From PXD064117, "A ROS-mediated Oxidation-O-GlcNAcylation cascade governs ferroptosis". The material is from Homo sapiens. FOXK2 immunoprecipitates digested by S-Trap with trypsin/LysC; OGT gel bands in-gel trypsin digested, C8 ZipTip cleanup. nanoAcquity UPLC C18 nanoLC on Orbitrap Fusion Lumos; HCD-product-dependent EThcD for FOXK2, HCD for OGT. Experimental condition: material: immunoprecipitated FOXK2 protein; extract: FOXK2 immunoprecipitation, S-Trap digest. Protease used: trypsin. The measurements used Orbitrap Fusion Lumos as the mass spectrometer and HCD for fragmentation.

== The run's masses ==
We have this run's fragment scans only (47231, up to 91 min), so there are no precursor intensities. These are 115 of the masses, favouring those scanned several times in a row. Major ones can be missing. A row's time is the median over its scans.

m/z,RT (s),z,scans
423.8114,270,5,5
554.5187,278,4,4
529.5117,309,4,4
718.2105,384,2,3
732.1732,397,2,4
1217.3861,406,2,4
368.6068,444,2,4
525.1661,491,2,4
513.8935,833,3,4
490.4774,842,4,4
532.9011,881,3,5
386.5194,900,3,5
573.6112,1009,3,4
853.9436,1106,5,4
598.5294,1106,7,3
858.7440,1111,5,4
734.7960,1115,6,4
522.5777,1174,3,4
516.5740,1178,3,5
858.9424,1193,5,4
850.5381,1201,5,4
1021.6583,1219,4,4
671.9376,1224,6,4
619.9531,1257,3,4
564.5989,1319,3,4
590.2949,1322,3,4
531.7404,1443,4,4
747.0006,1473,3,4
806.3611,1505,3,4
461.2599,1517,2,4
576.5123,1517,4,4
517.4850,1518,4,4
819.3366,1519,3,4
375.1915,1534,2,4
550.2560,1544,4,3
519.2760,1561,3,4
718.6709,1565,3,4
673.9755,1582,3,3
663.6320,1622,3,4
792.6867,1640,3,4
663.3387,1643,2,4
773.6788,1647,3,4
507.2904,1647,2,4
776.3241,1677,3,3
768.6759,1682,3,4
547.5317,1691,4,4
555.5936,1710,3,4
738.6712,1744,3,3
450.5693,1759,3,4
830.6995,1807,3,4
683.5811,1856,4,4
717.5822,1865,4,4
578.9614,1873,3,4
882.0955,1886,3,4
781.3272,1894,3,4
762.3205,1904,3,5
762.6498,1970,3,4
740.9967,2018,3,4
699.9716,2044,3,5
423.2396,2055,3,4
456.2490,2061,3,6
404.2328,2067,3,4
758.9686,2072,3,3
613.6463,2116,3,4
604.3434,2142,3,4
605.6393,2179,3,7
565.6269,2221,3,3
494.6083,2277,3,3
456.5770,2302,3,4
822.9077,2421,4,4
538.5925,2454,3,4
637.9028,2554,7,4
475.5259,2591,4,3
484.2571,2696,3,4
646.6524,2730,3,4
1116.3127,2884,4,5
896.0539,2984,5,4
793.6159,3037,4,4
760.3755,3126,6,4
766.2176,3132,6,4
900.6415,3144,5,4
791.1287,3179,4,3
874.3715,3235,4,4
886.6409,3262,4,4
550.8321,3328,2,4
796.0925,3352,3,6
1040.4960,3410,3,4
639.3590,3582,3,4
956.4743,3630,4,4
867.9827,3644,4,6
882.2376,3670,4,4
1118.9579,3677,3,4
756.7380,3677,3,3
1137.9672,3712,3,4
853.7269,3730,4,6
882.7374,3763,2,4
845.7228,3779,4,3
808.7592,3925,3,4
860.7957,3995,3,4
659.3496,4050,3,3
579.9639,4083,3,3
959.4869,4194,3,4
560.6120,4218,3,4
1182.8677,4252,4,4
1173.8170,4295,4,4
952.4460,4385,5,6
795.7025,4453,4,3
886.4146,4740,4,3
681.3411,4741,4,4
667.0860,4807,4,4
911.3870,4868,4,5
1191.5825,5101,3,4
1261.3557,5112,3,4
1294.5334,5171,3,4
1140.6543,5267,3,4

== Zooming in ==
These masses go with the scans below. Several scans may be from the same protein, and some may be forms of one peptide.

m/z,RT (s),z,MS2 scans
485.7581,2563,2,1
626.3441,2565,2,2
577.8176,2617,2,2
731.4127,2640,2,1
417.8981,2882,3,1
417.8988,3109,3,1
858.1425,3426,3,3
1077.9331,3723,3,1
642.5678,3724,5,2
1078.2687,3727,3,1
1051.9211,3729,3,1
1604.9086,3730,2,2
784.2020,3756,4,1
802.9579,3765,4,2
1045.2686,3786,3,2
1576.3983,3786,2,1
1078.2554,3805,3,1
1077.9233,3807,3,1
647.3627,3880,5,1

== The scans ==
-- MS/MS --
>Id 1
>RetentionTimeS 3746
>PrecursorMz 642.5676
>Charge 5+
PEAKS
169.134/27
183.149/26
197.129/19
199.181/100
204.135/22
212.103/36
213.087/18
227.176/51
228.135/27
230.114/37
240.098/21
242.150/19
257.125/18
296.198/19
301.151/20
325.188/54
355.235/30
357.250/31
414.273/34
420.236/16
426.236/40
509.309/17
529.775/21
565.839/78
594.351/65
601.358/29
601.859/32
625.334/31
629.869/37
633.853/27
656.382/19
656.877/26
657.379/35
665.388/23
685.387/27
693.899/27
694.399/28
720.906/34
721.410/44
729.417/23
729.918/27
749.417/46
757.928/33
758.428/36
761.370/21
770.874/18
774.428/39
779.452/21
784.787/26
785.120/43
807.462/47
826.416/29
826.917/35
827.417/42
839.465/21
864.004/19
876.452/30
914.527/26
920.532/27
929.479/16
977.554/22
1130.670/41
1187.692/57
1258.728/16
Match: IIQTAQTTPVQTVTIVQQAPLGQH[+57.0215]QLPIK (very weak); or IIQTAQTTPVQTVTIVQQAPLGQHQLPIK[+57.0215] (very weak)
The doubt is over which residue is modified.
Peak annotations, taking the likeliest candidate: 199.181: a_2, 227.176: b_2, 301.151: int QTA, 325.188: int PVQ, 355.235: b_3, 357.250: y_3, 426.236: int TPVQ, 509.309: b_5-H2O, 594.351: y_10++, 629.869: y_11++, 685.387: y_12-NH3++, 693.899: y_12++, 694.399: y_12++ isotope, 749.417: y_13-NH3++, 757.928: y_13++, 758.428: y_13++ isotope, 784.787: y_21+++, 785.120: y_21+++ isotope, 807.462: y_14++, 839.465: b_8-H2O, 864.004: y_15++, 914.527: y_16++, 920.532: y_7, 977.554: y_8, 1187.692: y_10, 1258.728: y_11

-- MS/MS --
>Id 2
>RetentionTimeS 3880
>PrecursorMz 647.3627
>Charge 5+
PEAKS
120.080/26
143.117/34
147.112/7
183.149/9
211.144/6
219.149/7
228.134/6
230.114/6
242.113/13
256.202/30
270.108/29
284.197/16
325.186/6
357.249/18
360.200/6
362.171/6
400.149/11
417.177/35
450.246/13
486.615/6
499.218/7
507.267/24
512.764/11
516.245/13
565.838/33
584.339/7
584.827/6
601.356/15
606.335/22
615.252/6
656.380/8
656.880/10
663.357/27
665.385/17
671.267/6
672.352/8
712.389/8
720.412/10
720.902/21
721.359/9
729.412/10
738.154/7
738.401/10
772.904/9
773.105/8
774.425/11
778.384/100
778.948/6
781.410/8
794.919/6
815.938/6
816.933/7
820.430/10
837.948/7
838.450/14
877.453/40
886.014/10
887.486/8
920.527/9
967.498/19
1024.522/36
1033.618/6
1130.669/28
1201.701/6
Match: IIQTAQTT[+79.9663]PVQTVTIVQQAPLGQHQLPIK at M+1 (very weak); or IIQT[+79.9663]AQTTPVQTVTIVQQAPLGQHQLPIK at M+1 (very weak); or IIQTAQT[+79.9663]TPVQTVTIVQQAPLGQHQLPIK at M+1 (very weak); or IIQTAQTTPVQT[+79.9663]VTIVQQAPLGQHQLPIK at M+1 (very weak)
The doubt is over which residue is modified.
Peak annotations, taking the likeliest candidate: 147.112: y_1, 325.186: int PVQ, 357.249: y_3, 486.615: y_13+++, 507.267: int QHQL, 565.838: y_10++, 601.356: y_11++, 656.880: y_12-NH3++, 665.385: y_12++, 720.902: y_13-NH3++, 729.412: y_13++, 778.948: y_14++, 886.014: y_16++, 920.527: y_8, 1033.618: y_9, 1130.669: y_10, 1201.701: y_11

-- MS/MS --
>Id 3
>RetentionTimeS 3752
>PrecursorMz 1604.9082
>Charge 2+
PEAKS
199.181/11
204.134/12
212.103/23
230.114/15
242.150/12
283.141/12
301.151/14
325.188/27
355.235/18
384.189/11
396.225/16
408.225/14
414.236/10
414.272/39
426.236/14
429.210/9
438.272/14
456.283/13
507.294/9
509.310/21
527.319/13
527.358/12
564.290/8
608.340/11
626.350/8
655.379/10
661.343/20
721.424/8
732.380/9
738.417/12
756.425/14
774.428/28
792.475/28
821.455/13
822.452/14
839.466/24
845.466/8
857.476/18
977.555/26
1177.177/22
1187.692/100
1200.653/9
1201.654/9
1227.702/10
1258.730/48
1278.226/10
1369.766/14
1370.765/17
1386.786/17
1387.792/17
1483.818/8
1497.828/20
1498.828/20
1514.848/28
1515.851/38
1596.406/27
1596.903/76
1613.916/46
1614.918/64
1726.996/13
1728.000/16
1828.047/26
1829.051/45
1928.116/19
Match: not identified

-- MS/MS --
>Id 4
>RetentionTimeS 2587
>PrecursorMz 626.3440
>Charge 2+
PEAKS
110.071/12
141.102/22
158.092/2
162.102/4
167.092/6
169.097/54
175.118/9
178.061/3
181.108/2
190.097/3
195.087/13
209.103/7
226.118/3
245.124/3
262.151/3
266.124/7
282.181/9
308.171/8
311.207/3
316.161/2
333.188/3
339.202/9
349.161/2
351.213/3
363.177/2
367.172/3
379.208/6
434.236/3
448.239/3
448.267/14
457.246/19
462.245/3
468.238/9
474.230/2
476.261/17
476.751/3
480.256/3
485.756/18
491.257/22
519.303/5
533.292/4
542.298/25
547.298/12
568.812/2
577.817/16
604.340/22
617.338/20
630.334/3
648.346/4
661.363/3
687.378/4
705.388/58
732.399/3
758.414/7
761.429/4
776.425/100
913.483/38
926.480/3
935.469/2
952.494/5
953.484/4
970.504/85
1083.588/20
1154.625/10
Match: PAIGHATLGTASR (very strong)
Peak annotations: 110.071: imm. H, 141.102: a_2, 158.092: y_1-NH3, 167.092: int GH-CO, 169.097: b_2, 175.118: y_1, 181.108: int HA-CO, 195.087: int GH, 209.103: int HA, 245.124: y_2-NH3, 262.151: y_2, 266.124: int GHA, 282.181: b_3, 308.171: int IGH, 311.207: a_4, 316.161: y_3-NH3, 333.188: y_3, 339.202: b_4, 367.172: int GHAT, 379.208: int AIGH, 434.236: y_4, 448.239: y_9-H2O++, 448.267: a_5, 457.246: y_9++, 474.230: y_5-NH3, 476.261: b_5, 476.751: y_10-H2O++, 485.756: y_10++, 491.257: y_5, 519.303: a_6, 533.292: y_11-H2O++, 542.298: y_11++, 547.298: b_6, 568.812: y_12-H2O++, 577.817: y_12++, 604.340: y_6, 617.338: precursor-H2O++, 630.334: b_7-H2O, 648.346: b_7, 687.378: y_7-H2O, 705.388: y_7, 758.414: y_8-H2O, 761.429: b_8, 776.425: y_8, 913.483: y_9, 952.494: y_10-H2O, 953.484: y_10-NH3, 970.504: y_10, 1083.588: y_11, 1154.625: y_12

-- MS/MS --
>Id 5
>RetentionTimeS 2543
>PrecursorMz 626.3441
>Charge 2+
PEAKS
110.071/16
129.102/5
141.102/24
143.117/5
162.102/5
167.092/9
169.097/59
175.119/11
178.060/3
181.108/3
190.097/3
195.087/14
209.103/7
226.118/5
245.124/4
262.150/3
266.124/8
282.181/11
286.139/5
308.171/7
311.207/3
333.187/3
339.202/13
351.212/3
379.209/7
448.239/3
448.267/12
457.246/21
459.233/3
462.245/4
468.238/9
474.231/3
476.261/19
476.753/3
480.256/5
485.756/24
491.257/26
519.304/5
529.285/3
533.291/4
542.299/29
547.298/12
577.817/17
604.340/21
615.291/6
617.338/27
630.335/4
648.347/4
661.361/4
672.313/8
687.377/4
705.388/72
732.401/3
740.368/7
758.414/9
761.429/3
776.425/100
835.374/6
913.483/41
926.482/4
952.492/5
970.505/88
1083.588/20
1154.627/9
The same precursor as scan 4. Recurring here: that scan's y_9, y_9++, y_10, y_10++, y_11, y_11++, y_12 and y_12++.
Match: PAIGHATLGTASR (very strong)
Peak annotations: 110.071: imm. H, 141.102: a_2, 167.092: int GH-CO, 169.097: b_2, 175.119: y_1, 181.108: int HA-CO, 195.087: int GH, 209.103: int HA, 245.124: y_2-NH3, 262.150: y_2, 266.124: int GHA, 282.181: b_3, 308.171: int IGH, 311.207: a_4, 333.187: y_3, 339.202: b_4, 379.209: int AIGH, 448.239: y_9-H2O++, 448.267: a_5, 457.246: y_9++, 474.231: y_5-NH3, 476.261: b_5, 476.753: y_10-H2O++, 485.756: y_10++, 491.257: y_5, 519.304: a_6, 529.285: b_6-H2O, 533.291: y_11-H2O++, 542.299: y_11++, 547.298: b_6, 577.817: y_12++, 604.340: y_6, 617.338: precursor-H2O++, 630.335: b_7-H2O, 648.347: b_7, 687.377: y_7-H2O, 705.388: y_7, 758.414: y_8-H2O, 761.429: b_8, 776.425: y_8, 913.483: y_9, 952.492: y_10-H2O, 970.505: y_10, 1083.588: y_11, 1154.627: y_12

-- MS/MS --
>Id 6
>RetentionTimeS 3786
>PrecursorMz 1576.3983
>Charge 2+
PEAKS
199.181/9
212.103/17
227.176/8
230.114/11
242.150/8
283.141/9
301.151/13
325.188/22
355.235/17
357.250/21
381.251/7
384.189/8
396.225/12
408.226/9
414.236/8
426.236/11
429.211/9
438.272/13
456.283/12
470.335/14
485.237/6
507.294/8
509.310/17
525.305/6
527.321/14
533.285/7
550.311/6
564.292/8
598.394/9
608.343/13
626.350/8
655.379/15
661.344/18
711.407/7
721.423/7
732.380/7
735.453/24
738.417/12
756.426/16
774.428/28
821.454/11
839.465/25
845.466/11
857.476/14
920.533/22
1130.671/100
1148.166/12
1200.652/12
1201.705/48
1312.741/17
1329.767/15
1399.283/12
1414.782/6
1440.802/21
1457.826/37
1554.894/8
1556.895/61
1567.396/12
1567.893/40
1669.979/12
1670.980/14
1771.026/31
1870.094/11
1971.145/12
Match: IIQTAQTTPVQTVTIVQQAPLGQHQLPIK (very strong)
Peak annotations: 199.181: a_2, 212.103: int QT-H2O, 227.176: b_2, 230.114: int QT, 242.150: int IQ, 283.141: int QTA-H2O, 301.151: int QTA, 325.188: int PVQ, 355.235: b_3, 357.250: y_3, 396.225: int PLGQ, 414.236: int IQTA, 426.236: int TPVQ, 429.211: int QTAQ, 438.272: b_4-H2O, 456.283: b_4, 470.335: y_4, 509.310: b_5-H2O, 525.305: int PVQTV, 527.321: b_5, 533.285: int PLGQH, 598.394: y_5, 626.350: int PVQTVT, 655.379: b_6, 661.344: int PLGQHQ, 735.453: y_6, 738.417: b_7-H2O, 756.426: b_7, 839.465: b_8-H2O, 857.476: b_8, 920.533: y_8, 1130.671: y_10, 1148.166: y_21++, 1201.705: y_11, 1312.741: y_12-NH3, 1329.767: y_12, 1399.283: y_26++, 1440.802: y_13-NH3, 1457.826: y_13, 1556.895: y_14, 1567.396: precursor-H2O++, 1567.893: precursor-NH3++, 1669.979: y_15, 1670.980: y_15 isotope, 1771.026: y_16, 1870.094: y_17, 1971.145: y_18

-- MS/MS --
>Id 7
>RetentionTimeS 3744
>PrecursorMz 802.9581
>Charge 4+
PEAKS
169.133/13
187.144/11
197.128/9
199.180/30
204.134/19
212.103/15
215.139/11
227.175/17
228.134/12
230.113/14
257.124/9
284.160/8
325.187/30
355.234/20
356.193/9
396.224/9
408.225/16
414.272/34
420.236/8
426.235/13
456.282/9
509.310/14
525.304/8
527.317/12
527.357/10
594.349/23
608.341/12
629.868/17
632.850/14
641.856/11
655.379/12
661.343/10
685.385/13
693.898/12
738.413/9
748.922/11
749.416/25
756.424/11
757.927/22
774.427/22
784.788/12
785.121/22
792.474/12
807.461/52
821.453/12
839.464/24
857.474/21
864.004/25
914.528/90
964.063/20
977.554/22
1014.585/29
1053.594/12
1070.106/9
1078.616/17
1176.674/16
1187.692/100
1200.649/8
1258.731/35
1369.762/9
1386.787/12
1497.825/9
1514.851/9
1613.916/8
Match: none found

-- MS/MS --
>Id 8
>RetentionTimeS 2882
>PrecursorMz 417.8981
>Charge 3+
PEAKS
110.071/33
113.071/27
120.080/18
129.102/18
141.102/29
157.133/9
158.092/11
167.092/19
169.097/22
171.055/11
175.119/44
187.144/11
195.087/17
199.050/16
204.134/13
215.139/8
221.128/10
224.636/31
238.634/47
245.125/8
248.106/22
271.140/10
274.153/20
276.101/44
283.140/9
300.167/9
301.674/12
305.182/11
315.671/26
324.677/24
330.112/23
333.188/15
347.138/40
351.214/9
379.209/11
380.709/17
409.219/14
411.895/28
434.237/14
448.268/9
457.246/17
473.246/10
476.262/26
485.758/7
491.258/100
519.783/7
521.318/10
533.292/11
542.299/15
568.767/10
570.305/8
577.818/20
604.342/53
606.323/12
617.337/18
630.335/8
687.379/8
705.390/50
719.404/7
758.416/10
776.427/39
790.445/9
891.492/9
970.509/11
The same neutral mass as scan 4, at another charge, but 5 min later. Recurring here: scan 4's y_6, y_7, y_8, y_9++, y_10, y_10++, y_11++ and y_12++.
Match: PAIGHATLGTASR (very strong)
Peak annotations: 110.071: imm. H, 141.102: a_2, 158.092: y_1-NH3, 167.092: int GH-CO, 169.097: b_2, 175.119: y_1, 187.144: int TL-CO, 195.087: int GH, 215.139: int TL, 238.634: b_5++, 245.125: y_2-NH3, 274.153: b_6++, 315.671: b_7-H2O++, 324.677: b_7++, 333.188: y_3, 379.209: int AIGH, 411.895: precursor-H2O+++, 434.237: y_4, 448.268: a_5, 457.246: y_9++, 473.246: y_5-H2O, 476.262: b_5, 485.758: y_10++, 491.258: y_5, 533.292: y_11-H2O++, 542.299: y_11++, 577.818: y_12++, 604.342: y_6, 630.335: b_7-H2O, 687.379: y_7-H2O, 705.390: y_7, 758.416: y_8-H2O, 776.427: y_8, 970.509: y_10

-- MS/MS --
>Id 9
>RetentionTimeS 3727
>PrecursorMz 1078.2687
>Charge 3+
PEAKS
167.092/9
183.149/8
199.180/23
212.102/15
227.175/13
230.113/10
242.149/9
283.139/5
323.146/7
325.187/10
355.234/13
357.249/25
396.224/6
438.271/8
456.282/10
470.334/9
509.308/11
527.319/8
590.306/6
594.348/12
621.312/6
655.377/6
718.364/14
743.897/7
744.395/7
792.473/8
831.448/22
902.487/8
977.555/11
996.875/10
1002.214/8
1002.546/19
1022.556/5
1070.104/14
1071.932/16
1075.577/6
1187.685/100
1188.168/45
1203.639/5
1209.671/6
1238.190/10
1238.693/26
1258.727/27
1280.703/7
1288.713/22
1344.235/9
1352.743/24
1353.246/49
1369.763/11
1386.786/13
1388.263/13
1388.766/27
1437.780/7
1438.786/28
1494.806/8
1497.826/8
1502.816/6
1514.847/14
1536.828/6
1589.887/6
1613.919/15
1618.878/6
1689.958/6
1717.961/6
Match: IIQTAQTT[+79.9663]PVQTVTIVQQAPLGQHQLPIK at M+1 (weak); or IIQTAQTTPVQTVT[+79.9663]IVQQAPLGQHQLPIK at M+1 (very weak); or IIQTAQT[+79.9663]TPVQTVTIVQQAPLGQHQLPIK at M+1 (very weak); or IIQTAQTTPVQT[+79.9663]VTIVQQAPLGQHQLPIK at M+1 (very weak)
The doubt is over which residue is modified.
Peak annotations, taking the likeliest candidate: 199.180: a_2, 227.175: b_2, 323.146: int GQH, 325.187: int PVQ, 355.234: b_3, 357.249: y_3, 396.224: int PLGQ, 438.271: b_4-H2O, 456.282: b_4, 470.334: y_4, 509.308: b_5-H2O, 527.319: b_5, 655.377: b_6, 977.555: y_18-NH3++

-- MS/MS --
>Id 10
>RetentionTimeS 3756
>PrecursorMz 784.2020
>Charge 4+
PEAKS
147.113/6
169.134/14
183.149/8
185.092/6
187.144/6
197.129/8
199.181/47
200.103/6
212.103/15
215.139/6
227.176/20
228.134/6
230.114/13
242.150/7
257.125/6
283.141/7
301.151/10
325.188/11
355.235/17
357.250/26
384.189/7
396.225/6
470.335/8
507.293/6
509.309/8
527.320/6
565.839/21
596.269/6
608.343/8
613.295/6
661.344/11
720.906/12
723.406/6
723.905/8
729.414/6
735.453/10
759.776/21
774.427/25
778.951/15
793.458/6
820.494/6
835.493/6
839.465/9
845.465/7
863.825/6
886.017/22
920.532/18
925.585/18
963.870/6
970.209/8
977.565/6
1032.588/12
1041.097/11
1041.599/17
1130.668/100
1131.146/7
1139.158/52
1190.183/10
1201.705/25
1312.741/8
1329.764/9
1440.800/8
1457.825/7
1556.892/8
Relative to scan 6, the neutral mass is about 18.00 Da lighter. Recurring here: scan 6's y_4, y_6, y_8, y_10, y_11, y_12, y_13 and y_14. Shifted by that mass, divided by the ion's charge: scan 6's y_21++ to 1139.158.
Match: IIQTAQTTPVQT[-18.0106]VTIVQQAPLGQHQLPIK (moderate)
Peak annotations: 147.113: y_1, 169.134: int PV-CO, 187.144: int TI-CO, 197.129: int PV, 199.181: a_2, 200.103: int AQ, 212.103: int QT[-18.0106], 215.139: int TI, 227.176: b_2, 228.134: int VQ, 230.114: int QT, 242.150: int IQ, 257.125: int QQ, 283.141: int QTA-H2O, 301.151: int QTA, 325.188: int PVQ, 355.235: b_3, 357.250: y_3, 396.225: int PLGQ, 470.335: y_4, 507.293: int PVQT[-18.0106]V, 509.309: b_5-H2O, 527.320: b_5, 565.839: y_10++, 608.343: int PVQT[-18.0106]VT, 661.344: int PLGQHQ, 720.906: y_13-NH3++, 729.414: y_13++, 735.453: y_6, 759.776: y_21+++, 778.951: y_14++, 793.458: y_22+++, 835.493: y_15++, 839.465: b_8-H2O, 886.017: y_16++, 920.532: y_8, 1032.588: y_19-NH3++, 1041.097: y_19++, 1041.599: y_19++ isotope, 1130.668: y_10, 1139.158: y_21++, 1201.705: y_11, 1312.741: y_12-NH3, 1329.764: y_12, 1440.800: y_13-NH3, 1457.825: y_13, 1556.892: y_14

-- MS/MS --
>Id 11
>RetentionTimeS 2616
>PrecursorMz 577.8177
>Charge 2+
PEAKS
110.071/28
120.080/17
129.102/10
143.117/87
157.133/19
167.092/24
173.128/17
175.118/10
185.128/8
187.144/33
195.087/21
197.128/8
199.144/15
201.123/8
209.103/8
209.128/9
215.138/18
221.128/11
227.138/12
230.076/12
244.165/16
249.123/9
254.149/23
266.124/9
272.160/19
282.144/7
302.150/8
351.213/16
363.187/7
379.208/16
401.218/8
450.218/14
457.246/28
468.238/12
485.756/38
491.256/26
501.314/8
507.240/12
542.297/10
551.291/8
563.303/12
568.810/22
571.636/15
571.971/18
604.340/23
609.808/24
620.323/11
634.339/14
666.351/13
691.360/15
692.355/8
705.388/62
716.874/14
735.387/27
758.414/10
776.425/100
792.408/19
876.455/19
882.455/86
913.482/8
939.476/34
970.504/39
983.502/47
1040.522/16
Relative to scan 8, the neutral mass is about 97.05 Da lighter. Recurring here: that scan's y_5, y_6, y_7, y_8, y_9++, y_10, y_10++ and y_11++. Shifted by that mass: that scan's b_5 to 379.208 (b_4 here).
Match: AIGHATLGTASR (very strong)
Peak annotations: 110.071: imm. H, 157.133: a_2, 175.118: y_1, 185.128: b_2, 254.149: int TLG-H2O, 266.124: int GHA, 272.160: int TLG, 351.213: a_4, 379.208: b_4, 457.246: y_9++, 485.756: y_10++, 491.256: y_5, 542.297: y_11++, 551.291: b_6, 568.810: precursor-H2O++, 604.340: y_6, 705.388: y_7, 758.414: y_8-H2O, 776.425: y_8, 913.482: y_9, 970.504: y_10

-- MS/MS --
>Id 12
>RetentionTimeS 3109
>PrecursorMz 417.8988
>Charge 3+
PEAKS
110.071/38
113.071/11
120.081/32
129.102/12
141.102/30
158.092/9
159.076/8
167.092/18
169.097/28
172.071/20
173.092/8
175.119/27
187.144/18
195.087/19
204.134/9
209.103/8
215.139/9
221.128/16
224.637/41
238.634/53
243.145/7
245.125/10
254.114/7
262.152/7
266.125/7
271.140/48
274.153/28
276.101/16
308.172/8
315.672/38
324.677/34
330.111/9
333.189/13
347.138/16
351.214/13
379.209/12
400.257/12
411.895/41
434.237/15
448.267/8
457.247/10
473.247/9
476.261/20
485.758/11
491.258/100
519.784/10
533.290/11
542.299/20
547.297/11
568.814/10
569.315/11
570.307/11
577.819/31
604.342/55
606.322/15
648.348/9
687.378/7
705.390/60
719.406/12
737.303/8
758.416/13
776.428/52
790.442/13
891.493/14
The same neutral mass as scan 5, in a different charge state, but 9 min later. Recurring here: that scan's y_5, y_6, y_7, y_8, y_9++, y_10++, y_11++ and y_12++.
Match: PAIGHATLGTASR (very strong)
Peak annotations: 110.071: imm. H, 141.102: a_2, 158.092: y_1-NH3, 159.076: int GT, 167.092: int GH-CO, 169.097: b_2, 173.092: int AT, 175.119: y_1, 187.144: int TL-CO, 195.087: int GH, 209.103: int HA, 215.139: int TL, 238.634: b_5++, 245.125: y_2-NH3, 262.152: y_2, 266.125: int GHA, 274.153: b_6++, 308.172: int IGH, 315.672: b_7-H2O++, 324.677: b_7++, 333.189: y_3, 379.209: int AIGH, 411.895: precursor-H2O+++, 434.237: y_4, 448.267: a_5, 457.247: y_9++, 473.247: y_5-H2O, 476.261: b_5, 485.758: y_10++, 491.258: y_5, 533.290: y_11-H2O++, 542.299: y_11++, 547.297: b_6, 568.814: y_12-H2O++, 569.315: y_12-H2O++ isotope, 577.819: y_12++, 604.342: y_6, 648.348: b_7, 687.378: y_7-H2O, 705.390: y_7, 758.416: y_8-H2O, 776.428: y_8

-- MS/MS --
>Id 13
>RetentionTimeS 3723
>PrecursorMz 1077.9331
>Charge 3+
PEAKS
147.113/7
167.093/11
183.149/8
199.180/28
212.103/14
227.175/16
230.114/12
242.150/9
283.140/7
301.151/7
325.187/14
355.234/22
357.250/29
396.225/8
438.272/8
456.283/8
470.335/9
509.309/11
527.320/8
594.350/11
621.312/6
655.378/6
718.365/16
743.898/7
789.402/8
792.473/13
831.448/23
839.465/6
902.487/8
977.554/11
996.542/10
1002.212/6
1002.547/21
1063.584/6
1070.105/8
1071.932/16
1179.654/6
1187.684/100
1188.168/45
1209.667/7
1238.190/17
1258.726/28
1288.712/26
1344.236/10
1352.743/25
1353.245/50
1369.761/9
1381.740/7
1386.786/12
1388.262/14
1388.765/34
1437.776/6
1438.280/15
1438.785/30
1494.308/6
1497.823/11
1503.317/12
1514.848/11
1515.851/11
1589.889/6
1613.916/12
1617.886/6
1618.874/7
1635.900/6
Match: IIQTAQTTPVQTVT[+79.9663]IVQQAPLGQHQLPIK (very weak); or IIQTAQTTPVQT[+79.9663]VTIVQQAPLGQHQLPIK (very weak); or IIQTAQTT[+79.9663]PVQTVTIVQQAPLGQHQLPIK (very weak)
The doubt is over which residue is modified.
Peak annotations, taking the likeliest candidate: 147.113: y_1, 199.180: a_2, 227.175: b_2, 283.140: int QTA-H2O, 301.151: int QTA, 325.187: int PVQ, 355.234: b_3, 357.250: y_3, 396.225: int PLGQ, 438.272: b_4-H2O, 456.283: b_4, 470.335: y_4, 509.309: b_5-H2O, 527.320: b_5, 655.378: b_6, 839.465: b_8-H2O, 1071.932: precursor-H2O+++, 1179.654: y_21-NH3++, 1188.168: y_21++, 1344.236: y_24-H2O++, 1353.245: y_24++, 1381.740: b_25++, 1388.765: y_25++, 1437.776: b_27-H3PO4++, 1438.280: b_26++, 1438.785: b_26++ isotope, 1503.317: y_27++

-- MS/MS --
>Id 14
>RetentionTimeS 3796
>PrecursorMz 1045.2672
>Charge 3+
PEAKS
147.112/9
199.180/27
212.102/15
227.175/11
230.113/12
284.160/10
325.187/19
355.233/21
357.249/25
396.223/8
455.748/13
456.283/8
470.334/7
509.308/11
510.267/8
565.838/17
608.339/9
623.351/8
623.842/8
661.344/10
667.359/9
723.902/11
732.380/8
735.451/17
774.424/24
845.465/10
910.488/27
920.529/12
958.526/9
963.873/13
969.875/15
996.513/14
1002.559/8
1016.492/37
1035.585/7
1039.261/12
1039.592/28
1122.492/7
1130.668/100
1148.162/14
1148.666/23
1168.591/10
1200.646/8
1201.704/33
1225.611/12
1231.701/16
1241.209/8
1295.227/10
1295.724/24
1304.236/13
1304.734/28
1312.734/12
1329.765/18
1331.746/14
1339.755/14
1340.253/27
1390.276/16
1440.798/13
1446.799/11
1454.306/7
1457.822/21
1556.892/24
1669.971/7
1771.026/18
Match: IIQTAQTT[-18.0106]PVQTVTIVQQAPLGQHQLPIK (weak); or IIQTAQT[-18.0106]TPVQTVTIVQQAPLGQHQLPIK (weak)
The doubt is over which residue is modified.
Peak annotations, taking the likeliest candidate: 147.112: y_1, 199.180: a_2, 212.102: int QT-H2O, 227.175: b_2, 230.113: int QT, 325.187: int PVQ, 355.233: b_3, 357.249: y_3, 396.223: int PLGQ, 456.283: b_4, 470.334: y_4, 509.308: b_5-H2O, 565.838: y_10++, 661.344: int PLGQHQ, 735.451: y_6, 920.529: y_8, 969.875: y_27+++, 1035.585: b_10, 1039.261: precursor-H2O+++, 1039.592: precursor-NH3+++, 1130.668: y_10, 1148.162: y_21++, 1148.666: y_21++ isotope, 1201.704: y_11, 1231.701: y_23-NH3++, 1295.227: y_24-H2O++, 1295.724: y_24-NH3++, 1304.236: y_24++, 1304.734: y_24++ isotope, 1312.734: y_12-NH3, 1329.765: y_12, 1339.755: y_25++, 1340.253: y_25++ isotope, 1390.276: y_26++, 1440.798: y_13-NH3, 1446.799: b_14-H2O, 1454.306: y_27++, 1457.822: y_13, 1556.892: y_14, 1669.971: y_15, 1771.026: y_16

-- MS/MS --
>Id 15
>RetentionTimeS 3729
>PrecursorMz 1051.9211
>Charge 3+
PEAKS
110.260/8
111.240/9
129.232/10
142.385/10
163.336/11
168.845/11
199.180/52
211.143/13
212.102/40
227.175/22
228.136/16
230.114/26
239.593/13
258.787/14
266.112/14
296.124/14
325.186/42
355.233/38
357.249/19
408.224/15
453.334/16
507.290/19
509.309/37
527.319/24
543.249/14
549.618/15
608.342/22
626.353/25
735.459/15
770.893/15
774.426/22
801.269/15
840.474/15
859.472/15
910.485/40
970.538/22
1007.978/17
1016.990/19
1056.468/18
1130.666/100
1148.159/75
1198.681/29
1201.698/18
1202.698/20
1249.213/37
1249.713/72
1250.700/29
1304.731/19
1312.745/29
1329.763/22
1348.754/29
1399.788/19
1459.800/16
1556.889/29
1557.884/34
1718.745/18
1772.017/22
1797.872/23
Match: IIQTAQ[+0.9840]TTPVQTVTIVQQAPLGQHQLPIK at M+1 (moderate)
Peak annotations: 199.180: a_2, 211.143: int PL, 212.102: int QT-H2O, 227.175: b_2, 228.136: int VQ, 230.114: int QT, 325.186: int PVQ, 355.233: b_3, 357.249: y_3, 509.309: b_5-H2O, 527.319: b_5, 626.353: int PVQTVT, 735.459: y_6, 1130.666: y_10, 1148.159: y_21++, 1198.681: y_22++, 1201.698: y_11, 1202.698: y_11 isotope, 1249.213: y_23++, 1249.713: y_23++ isotope, 1304.731: y_24-H2O++, 1312.745: y_12-NH3, 1329.763: y_12, 1399.788: y_26++, 1556.889: y_14, 1557.884: y_14 isotope

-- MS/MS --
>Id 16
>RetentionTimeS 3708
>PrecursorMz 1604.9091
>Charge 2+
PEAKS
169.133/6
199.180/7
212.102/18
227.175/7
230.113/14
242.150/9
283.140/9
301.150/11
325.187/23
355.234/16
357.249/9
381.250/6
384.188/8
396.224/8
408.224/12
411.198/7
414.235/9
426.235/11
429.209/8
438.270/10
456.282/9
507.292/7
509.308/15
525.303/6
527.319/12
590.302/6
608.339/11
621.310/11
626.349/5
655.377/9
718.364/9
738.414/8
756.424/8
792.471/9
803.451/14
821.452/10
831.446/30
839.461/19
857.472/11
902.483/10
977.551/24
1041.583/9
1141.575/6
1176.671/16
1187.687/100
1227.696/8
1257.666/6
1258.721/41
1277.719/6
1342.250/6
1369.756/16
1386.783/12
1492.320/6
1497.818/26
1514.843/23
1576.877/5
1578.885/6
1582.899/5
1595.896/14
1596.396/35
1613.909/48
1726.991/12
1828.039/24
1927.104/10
Relative to scan 6, this peptide measures about 57.02 Da heavier. Shared peaks include scan 6's b_2, b_3, b_4, b_5, b_6, b_7, b_8 and y_3. Shifted by that mass: that scan's y_6 to 792.471, y_8 to 977.551, y_10 to 1187.687, y_11 to 1258.721, y_12 to 1386.783.
Match: IIQTAQTTPVQTVTIVQQAPLGQH[+57.0215]QLPIK (moderate)
Peak annotations: 199.180: a_2, 212.102: int QT-H2O, 227.175: b_2, 230.113: int QT, 242.150: int IQ, 283.140: int QTA-H2O, 301.150: int QTA, 325.187: int PVQ, 355.234: b_3, 357.249: y_3, 396.224: int PLGQ, 414.235: int IQTA, 426.235: int TPVQ, 429.209: int QTAQ, 438.270: b_4-H2O, 456.282: b_4, 509.308: b_5-H2O, 525.303: int PVQTV, 527.319: b_5, 590.302: int PLGQH[+57.0215], 626.349: int PVQTVT, 655.377: b_6, 718.364: int PLGQH[+57.0215]Q, 738.414: b_7-H2O, 756.424: b_7, 792.471: y_6, 839.461: b_8-H2O, 857.472: b_8, 977.551: y_8, 1176.671: y_21++, 1187.687: y_10, 1258.721: y_11, 1277.719: y_23++, 1369.756: y_12-NH3, 1386.783: y_12, 1497.818: y_13-NH3, 1514.843: y_13, 1578.885: b_15-NH3, 1595.896: b_15, 1596.396: precursor-NH3++, 1613.909: y_14, 1726.991: y_15, 1828.039: y_16, 1927.104: y_17

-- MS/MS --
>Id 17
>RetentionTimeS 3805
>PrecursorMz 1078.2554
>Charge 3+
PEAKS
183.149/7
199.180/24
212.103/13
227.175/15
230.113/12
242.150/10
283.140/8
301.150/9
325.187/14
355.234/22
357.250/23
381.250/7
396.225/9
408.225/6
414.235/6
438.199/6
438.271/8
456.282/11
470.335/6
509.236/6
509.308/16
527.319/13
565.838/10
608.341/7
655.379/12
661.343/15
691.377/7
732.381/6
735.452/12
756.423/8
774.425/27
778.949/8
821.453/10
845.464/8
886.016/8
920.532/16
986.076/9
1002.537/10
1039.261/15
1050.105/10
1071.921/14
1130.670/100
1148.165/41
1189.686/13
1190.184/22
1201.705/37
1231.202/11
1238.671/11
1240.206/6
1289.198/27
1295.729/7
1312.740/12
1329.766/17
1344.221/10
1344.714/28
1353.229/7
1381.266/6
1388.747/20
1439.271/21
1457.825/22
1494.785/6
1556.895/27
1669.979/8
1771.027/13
Match: IIQTAQTT[+79.9663]PVQTVTIVQQAPLGQHQLPIK at M+1 (very strong)
Peak annotations: 199.180: a_2, 212.103: int QT-H2O, 227.175: b_2, 230.113: int QT, 242.150: int IQ, 283.140: int QTA-H2O, 301.150: int QTA, 325.187: int PVQ, 355.234: b_3, 357.250: y_3, 396.225: int PLGQ, 414.235: int IQTA, 438.271: b_4-H2O, 456.282: b_4, 470.335: y_4, 509.308: b_5-H2O, 527.319: b_5, 565.838: y_10++, 655.379: b_6, 661.343: int PLGQHQ, 735.452: y_6, 756.423: b_7, 778.949: y_14++, 886.016: y_16++, 920.532: y_8, 986.076: y_18++, 1002.537: y_27+++, 1050.105: y_19++, 1071.921: precursor-H2O+++, 1130.670: y_10, 1148.165: y_21++, 1189.686: y_22-H3PO4++, 1190.184: y_22-H3PO4++ isotope, 1201.705: y_11, 1238.671: y_22++, 1240.206: y_23-H3PO4++, 1289.198: y_23++, 1312.740: y_12-NH3, 1329.766: y_12, 1344.221: y_24-H2O++, 1344.714: y_24-NH3++, 1353.229: y_24++, 1388.747: y_25++, 1439.271: y_26++, 1457.825: y_13, 1494.785: y_27-NH3++, 1556.895: y_14, 1669.979: y_15, 1771.027: y_16

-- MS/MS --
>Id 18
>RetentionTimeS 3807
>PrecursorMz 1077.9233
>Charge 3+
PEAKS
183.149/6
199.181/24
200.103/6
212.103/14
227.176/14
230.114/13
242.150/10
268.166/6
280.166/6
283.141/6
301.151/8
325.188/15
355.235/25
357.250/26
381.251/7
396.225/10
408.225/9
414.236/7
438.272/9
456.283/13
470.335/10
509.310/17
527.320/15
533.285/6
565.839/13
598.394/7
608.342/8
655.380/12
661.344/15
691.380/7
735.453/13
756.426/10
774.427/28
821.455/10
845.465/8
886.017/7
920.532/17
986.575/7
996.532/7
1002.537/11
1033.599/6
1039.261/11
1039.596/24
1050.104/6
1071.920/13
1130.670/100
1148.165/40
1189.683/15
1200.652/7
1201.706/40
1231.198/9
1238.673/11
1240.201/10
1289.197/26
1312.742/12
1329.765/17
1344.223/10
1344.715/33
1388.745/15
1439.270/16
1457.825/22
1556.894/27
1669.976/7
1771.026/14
Relative to scan 6, this peptide measures about 79.97 Da heavier. The peaks in common include that scan's y_10, y_11, y_12, y_13, y_14, y_15, y_16 and y_21++. Moved by the same mass, divided by the ion's charge: that scan's y_26++ to 1439.270.
Match: IIQTAQTT[+79.9663]PVQTVTIVQQAPLGQHQLPIK (very strong)
Peak annotations: 199.181: a_2, 200.103: int AQ, 212.103: int QT-H2O, 227.176: b_2, 230.114: int QT, 242.150: int IQ, 268.166: int PLG, 283.141: int QTA-H2O, 301.151: int QTA, 325.188: int PVQ, 355.235: b_3, 357.250: y_3, 396.225: int PLGQ, 414.236: int IQTA, 438.272: b_4-H2O, 456.283: b_4, 470.335: y_4, 509.310: b_5-H2O, 527.320: b_5, 533.285: int PLGQH, 565.839: y_10++, 598.394: y_5, 655.380: b_6, 661.344: int PLGQHQ, 735.453: y_6, 756.426: b_7, 886.017: y_16++, 920.532: y_8, 1002.537: y_27+++, 1050.104: y_19++, 1071.920: precursor-H2O+++, 1130.670: y_10, 1148.165: y_21++, 1189.683: y_22-H3PO4++, 1201.706: y_11, 1238.673: y_22++, 1240.201: y_23-H3PO4++, 1289.197: y_23++, 1312.742: y_12-NH3, 1329.765: y_12, 1344.223: y_24-H2O++, 1344.715: y_24-NH3++, 1388.745: y_25++, 1439.270: y_26++, 1457.825: y_13, 1556.894: y_14, 1669.976: y_15, 1771.026: y_16

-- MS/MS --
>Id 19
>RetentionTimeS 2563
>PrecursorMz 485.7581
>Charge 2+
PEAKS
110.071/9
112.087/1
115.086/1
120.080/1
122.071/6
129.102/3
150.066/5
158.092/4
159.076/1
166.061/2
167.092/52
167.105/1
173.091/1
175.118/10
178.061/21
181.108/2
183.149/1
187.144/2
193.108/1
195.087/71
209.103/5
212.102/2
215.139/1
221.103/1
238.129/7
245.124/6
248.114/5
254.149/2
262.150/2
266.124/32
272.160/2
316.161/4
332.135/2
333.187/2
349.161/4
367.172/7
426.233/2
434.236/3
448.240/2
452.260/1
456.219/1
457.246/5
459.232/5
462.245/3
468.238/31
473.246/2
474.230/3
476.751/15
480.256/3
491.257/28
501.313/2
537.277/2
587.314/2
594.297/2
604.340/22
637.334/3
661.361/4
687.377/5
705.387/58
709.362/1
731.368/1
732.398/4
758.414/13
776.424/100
Relative to scan 11, the neutral mass is about 184.12 Da lighter. The peaks in common include that scan's y_1, y_5, y_6, y_7, y_8 and y_9++. Moved by the same mass: scan 11's b_4 to 195.087 (b_2 here), b_6 to 367.172 (b_4 here).
Match: GHATLGTASR (very strong)
Peak annotations: 110.071: imm. H, 112.087: imm. R-NH3, 158.092: y_1-NH3, 159.076: int GT, 167.092: a_2, 173.091: int AT, 175.118: y_1, 181.108: int HA-CO, 187.144: int TL-CO, 195.087: b_2, 209.103: int HA, 215.139: int TL, 238.129: a_3, 245.124: y_2-NH3, 248.114: b_3-H2O, 254.149: int TLG-H2O, 262.150: y_2, 266.124: b_3, 272.160: int TLG, 316.161: y_3-NH3, 333.187: y_3, 349.161: b_4-H2O, 367.172: b_4, 434.236: y_4, 448.240: y_9-H2O++, 452.260: a_5, 457.246: y_9++, 462.245: b_5-H2O, 473.246: y_5-H2O, 474.230: y_5-NH3, 476.751: precursor-H2O++, 480.256: b_5, 491.257: y_5, 537.277: b_6, 587.314: y_6-NH3, 604.340: y_6, 687.377: y_7-H2O, 705.387: y_7, 709.362: b_8, 758.414: y_8-H2O, 776.424: y_8

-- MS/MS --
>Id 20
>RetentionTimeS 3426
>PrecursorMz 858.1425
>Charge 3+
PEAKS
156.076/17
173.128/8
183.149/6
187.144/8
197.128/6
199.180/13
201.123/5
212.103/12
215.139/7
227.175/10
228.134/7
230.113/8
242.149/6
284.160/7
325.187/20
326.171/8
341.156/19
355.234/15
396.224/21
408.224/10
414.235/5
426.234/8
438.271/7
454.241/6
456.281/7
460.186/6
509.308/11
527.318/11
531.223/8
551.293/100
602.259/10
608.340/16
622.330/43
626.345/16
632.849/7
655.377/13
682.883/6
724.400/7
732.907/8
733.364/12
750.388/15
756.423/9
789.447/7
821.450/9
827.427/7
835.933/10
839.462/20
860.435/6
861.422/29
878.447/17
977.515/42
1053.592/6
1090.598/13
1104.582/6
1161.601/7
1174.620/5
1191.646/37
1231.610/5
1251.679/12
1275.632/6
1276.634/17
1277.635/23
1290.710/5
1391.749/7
Relative to scan 6, this peptide measures about 579.38 Da lighter. Recurring here: that scan's b_2, b_3, b_4, b_5, b_6 and b_7. Shifted by that mass: that scan's y_6 to 156.076 (y_1 here), y_8 to 341.156 (y_3 here), y_10 to 551.293 (y_5 here), y_11 to 622.330 (y_6 here), y_12 to 750.388 (y_7 here).
Match: IIQTAQTTPVQTVTIVQQAPLGQH (very strong)
Peak annotations: 156.076: y_1, 173.128: int TV-CO, 187.144: int TI-CO, 197.128: int PV, 199.180: a_2, 201.123: int TV, 212.103: int QT-H2O, 215.139: int TI, 227.175: b_2, 228.134: int VQ, 230.113: int QT, 242.149: int IQ, 325.187: int PVQ, 341.156: y_3, 355.234: b_3, 396.224: int PLGQ, 414.235: int IQTA, 426.234: int TPVQ, 438.271: b_4-H2O, 454.241: y_4, 456.281: b_4, 509.308: b_5-H2O, 527.318: b_5, 551.293: y_5, 622.330: y_6, 626.345: int PVQTVT, 655.377: b_6, 733.364: y_7-NH3, 750.388: y_7, 756.423: b_7, 839.462: b_8-H2O, 861.422: y_8-NH3, 878.447: y_8, 977.515: y_9, 1053.592: b_10, 1090.598: y_10, 1174.620: y_11-NH3, 1191.646: y_11, 1290.710: y_12

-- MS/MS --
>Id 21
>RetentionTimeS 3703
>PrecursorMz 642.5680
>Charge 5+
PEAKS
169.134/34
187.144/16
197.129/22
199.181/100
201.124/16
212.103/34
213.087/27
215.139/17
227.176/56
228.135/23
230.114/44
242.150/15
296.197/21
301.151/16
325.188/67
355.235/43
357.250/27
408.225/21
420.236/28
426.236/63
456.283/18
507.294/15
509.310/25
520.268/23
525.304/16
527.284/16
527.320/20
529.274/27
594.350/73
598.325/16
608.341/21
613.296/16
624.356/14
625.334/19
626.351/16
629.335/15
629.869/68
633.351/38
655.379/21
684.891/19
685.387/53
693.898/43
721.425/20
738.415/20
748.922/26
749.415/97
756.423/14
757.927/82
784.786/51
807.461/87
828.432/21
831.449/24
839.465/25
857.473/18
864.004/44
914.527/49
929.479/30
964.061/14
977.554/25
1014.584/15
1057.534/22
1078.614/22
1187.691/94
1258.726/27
Compared with scan 6, this peptide measures about 57.02 Da heavier. Recurring here: that scan's b_2, b_3, b_4, b_5, b_6, b_7, b_8 and y_3. Shifted by that mass: that scan's y_8 to 977.554, y_10 to 1187.691, y_11 to 1258.726.
Match: IIQTAQTTPVQTVTIVQQAPLGQH[+57.0215]QLPIK (moderate)
Peak annotations: 169.134: int PV-CO, 187.144: int TI-CO, 197.129: int PV, 199.181: a_2, 201.124: int TV, 212.103: int QT-H2O, 215.139: int TI, 227.176: b_2, 228.135: int VQ, 230.114: int QT, 242.150: int IQ, 301.151: int QTA, 325.188: int PVQ, 355.235: b_3, 357.250: y_3, 426.236: int TPVQ, 456.283: b_4, 509.310: b_5-H2O, 525.304: int PVQTV, 527.320: b_5, 594.350: y_10++, 626.351: int PVQTVT, 629.869: y_11++, 655.379: b_6, 685.387: y_12-NH3++, 693.898: y_12++, 738.415: b_7-H2O, 749.415: y_13-NH3++, 756.423: b_7, 757.927: y_13++, 784.786: y_21+++, 807.461: y_14++, 839.465: b_8-H2O, 857.473: b_8, 864.004: y_15++, 914.527: y_16++, 964.061: y_17++, 977.554: y_8, 1014.584: y_18++, 1078.614: y_19++, 1187.691: y_10, 1258.726: y_11

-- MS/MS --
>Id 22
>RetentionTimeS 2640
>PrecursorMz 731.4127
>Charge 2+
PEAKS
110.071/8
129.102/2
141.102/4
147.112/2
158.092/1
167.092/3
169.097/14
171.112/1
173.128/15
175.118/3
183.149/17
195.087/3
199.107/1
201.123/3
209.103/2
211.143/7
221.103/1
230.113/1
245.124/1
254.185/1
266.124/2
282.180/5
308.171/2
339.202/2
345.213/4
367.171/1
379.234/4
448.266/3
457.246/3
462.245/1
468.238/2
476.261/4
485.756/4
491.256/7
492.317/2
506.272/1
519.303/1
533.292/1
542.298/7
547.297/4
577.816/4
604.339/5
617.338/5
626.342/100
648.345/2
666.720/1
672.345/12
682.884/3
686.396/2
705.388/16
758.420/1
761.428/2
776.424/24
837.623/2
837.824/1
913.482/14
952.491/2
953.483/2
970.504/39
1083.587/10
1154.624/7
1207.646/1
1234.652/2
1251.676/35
Compared with scan 12, this peptide measures about 210.14 Da heavier. The peaks in common include scan 12's y_5, y_6, y_7, y_8, y_9++, y_10++, y_11++ and y_12++. Shifted by that mass: that scan's b_2 to 379.234 (b_4 here), b_5 to 686.396 (b_7 here).
Match: PIPAIGHATLGTASR (very strong)
Peak annotations: 110.071: imm. H, 141.102: int PA-CO, 158.092: y_1-NH3, 167.092: int GH-CO, 169.097: int PA, 171.112: int IG, 175.118: y_1, 183.149: a_2, 195.087: int GH, 209.103: int HA, 211.143: b_2, 230.113: int GTA, 245.124: y_2-NH3, 266.124: int GHA, 282.180: int IPA, 308.171: int IGH, 339.202: int PAIG, 367.171: int GHAT, 379.234: b_4, 457.246: y_9++, 476.261: int PAIGH, 485.756: y_10++, 491.256: y_5, 492.317: b_5, 533.292: y_11-H2O++, 542.298: y_11++, 547.297: int PAIGHA, 577.816: y_12++, 604.339: y_6, 617.338: y_13-H2O++, 626.342: y_13++, 682.884: y_14++, 686.396: b_7, 705.388: y_7, 758.420: y_8-H2O, 776.424: y_8, 913.482: y_9, 952.491: y_10-H2O, 953.483: y_10-NH3, 970.504: y_10, 1083.587: y_11, 1154.624: y_12, 1234.652: y_13-NH3, 1251.676: y_13

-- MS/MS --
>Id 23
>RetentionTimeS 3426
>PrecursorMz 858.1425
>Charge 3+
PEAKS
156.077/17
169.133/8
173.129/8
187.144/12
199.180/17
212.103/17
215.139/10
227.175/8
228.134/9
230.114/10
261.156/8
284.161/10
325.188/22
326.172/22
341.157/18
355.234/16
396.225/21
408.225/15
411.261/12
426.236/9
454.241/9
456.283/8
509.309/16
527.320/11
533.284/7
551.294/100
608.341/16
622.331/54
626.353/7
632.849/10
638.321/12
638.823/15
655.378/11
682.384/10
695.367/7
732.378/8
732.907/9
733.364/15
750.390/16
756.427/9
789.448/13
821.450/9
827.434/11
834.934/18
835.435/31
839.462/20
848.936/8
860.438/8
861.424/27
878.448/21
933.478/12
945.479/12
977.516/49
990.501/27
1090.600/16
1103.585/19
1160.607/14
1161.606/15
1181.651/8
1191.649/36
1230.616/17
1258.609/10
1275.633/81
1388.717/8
Same precursor as scan 20 and at about the same time. Recurring here: scan 20's y_4, y_5, y_6, y_7, y_8, y_9, y_10 and y_11.
Match: IIQTAQTTPVQTVTIVQQAPLGQH (very strong)
Peak annotations: 156.077: y_1, 187.144: int TI-CO, 199.180: a_2, 212.103: int QT-H2O, 215.139: int TI, 227.175: b_2, 228.134: int VQ, 230.114: int QT, 325.188: int PVQ, 341.157: y_3, 355.234: b_3, 396.225: int PLGQ, 426.236: int TPVQ, 454.241: y_4, 456.283: b_4, 509.309: b_5-H2O, 527.320: b_5, 551.294: y_5, 622.331: y_6, 626.353: int PVQTVT, 655.378: b_6, 733.364: y_7-NH3, 750.390: y_7, 756.427: b_7, 839.462: b_8-H2O, 861.424: y_8-NH3, 878.448: y_8, 977.516: y_9, 1090.600: y_10, 1181.651: b_11, 1191.649: y_11

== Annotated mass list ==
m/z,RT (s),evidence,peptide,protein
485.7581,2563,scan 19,GHATLGTASR,FOXK2
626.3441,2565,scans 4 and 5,PAIGHATLGTASR,FOXK2
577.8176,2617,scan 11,AIGHATLGTASR,FOXK2
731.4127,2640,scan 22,PIPAIGHATLGTASR,FOXK2
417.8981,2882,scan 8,PAIGHATLGTASR,FOXK2
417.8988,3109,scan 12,PAIGHATLGTASR,FOXK2
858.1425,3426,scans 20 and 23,IIQTAQTTPVQTVTIVQQAPLGQH,FOXK2
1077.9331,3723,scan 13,IIQTAQTTPVQTVT[+79.9663]IVQQAPLGQHQLPIK (only a guess),"FOXK2, if the peptide is right"
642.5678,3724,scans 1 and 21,IIQTAQTTPVQTVTIVQQAPLGQH[+57.0215]QLPIK (uncertain),"FOXK2, if the peptide is right"
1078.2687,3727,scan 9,IIQTAQTT[+79.9663]PVQTVTIVQQAPLGQHQLPIK at M+1 (site uncertain),FOXK2
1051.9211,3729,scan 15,IIQTAQ[+0.9840]TTPVQTVTIVQQAPLGQHQLPIK at M+1 (uncertain),"FOXK2, if the peptide is right"
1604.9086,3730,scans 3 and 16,IIQTAQTTPVQTVTIVQQAPLGQH[+57.0215]QLPIK (uncertain),"FOXK2, if the peptide is right"
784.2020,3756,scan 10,IIQTAQTTPVQT[-18.0106]VTIVQQAPLGQHQLPIK (uncertain),"FOXK2, if the peptide is right"
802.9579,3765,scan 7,not assigned,-
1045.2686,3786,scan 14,IIQTAQTT[-18.0106]PVQTVTIVQQAPLGQHQLPIK (site uncertain),FOXK2
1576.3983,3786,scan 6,IIQTAQTTPVQTVTIVQQAPLGQHQLPIK,FOXK2
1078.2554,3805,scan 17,IIQTAQTT[+79.9663]PVQTVTIVQQAPLGQHQLPIK at M+1,FOXK2
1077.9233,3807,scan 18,IIQTAQTT[+79.9663]PVQTVTIVQQAPLGQHQLPIK,FOXK2
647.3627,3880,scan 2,IIQTAQTT[+79.9663]PVQTVTIVQQAPLGQHQLPIK at M+1 (site uncertain),FOXK2

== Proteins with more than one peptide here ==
- Scans 2, 4, 5, 6, 8, 9, 11, 12, 14, 17, 18, 19, 20, 22 and 23: 6 peptides of Forkhead box protein K2 (FOXK2, Q01167). These scans cover residues 530-573 of its 660 residues. Scans 1, 10, 13, 15, 16 and 21 may belong here too.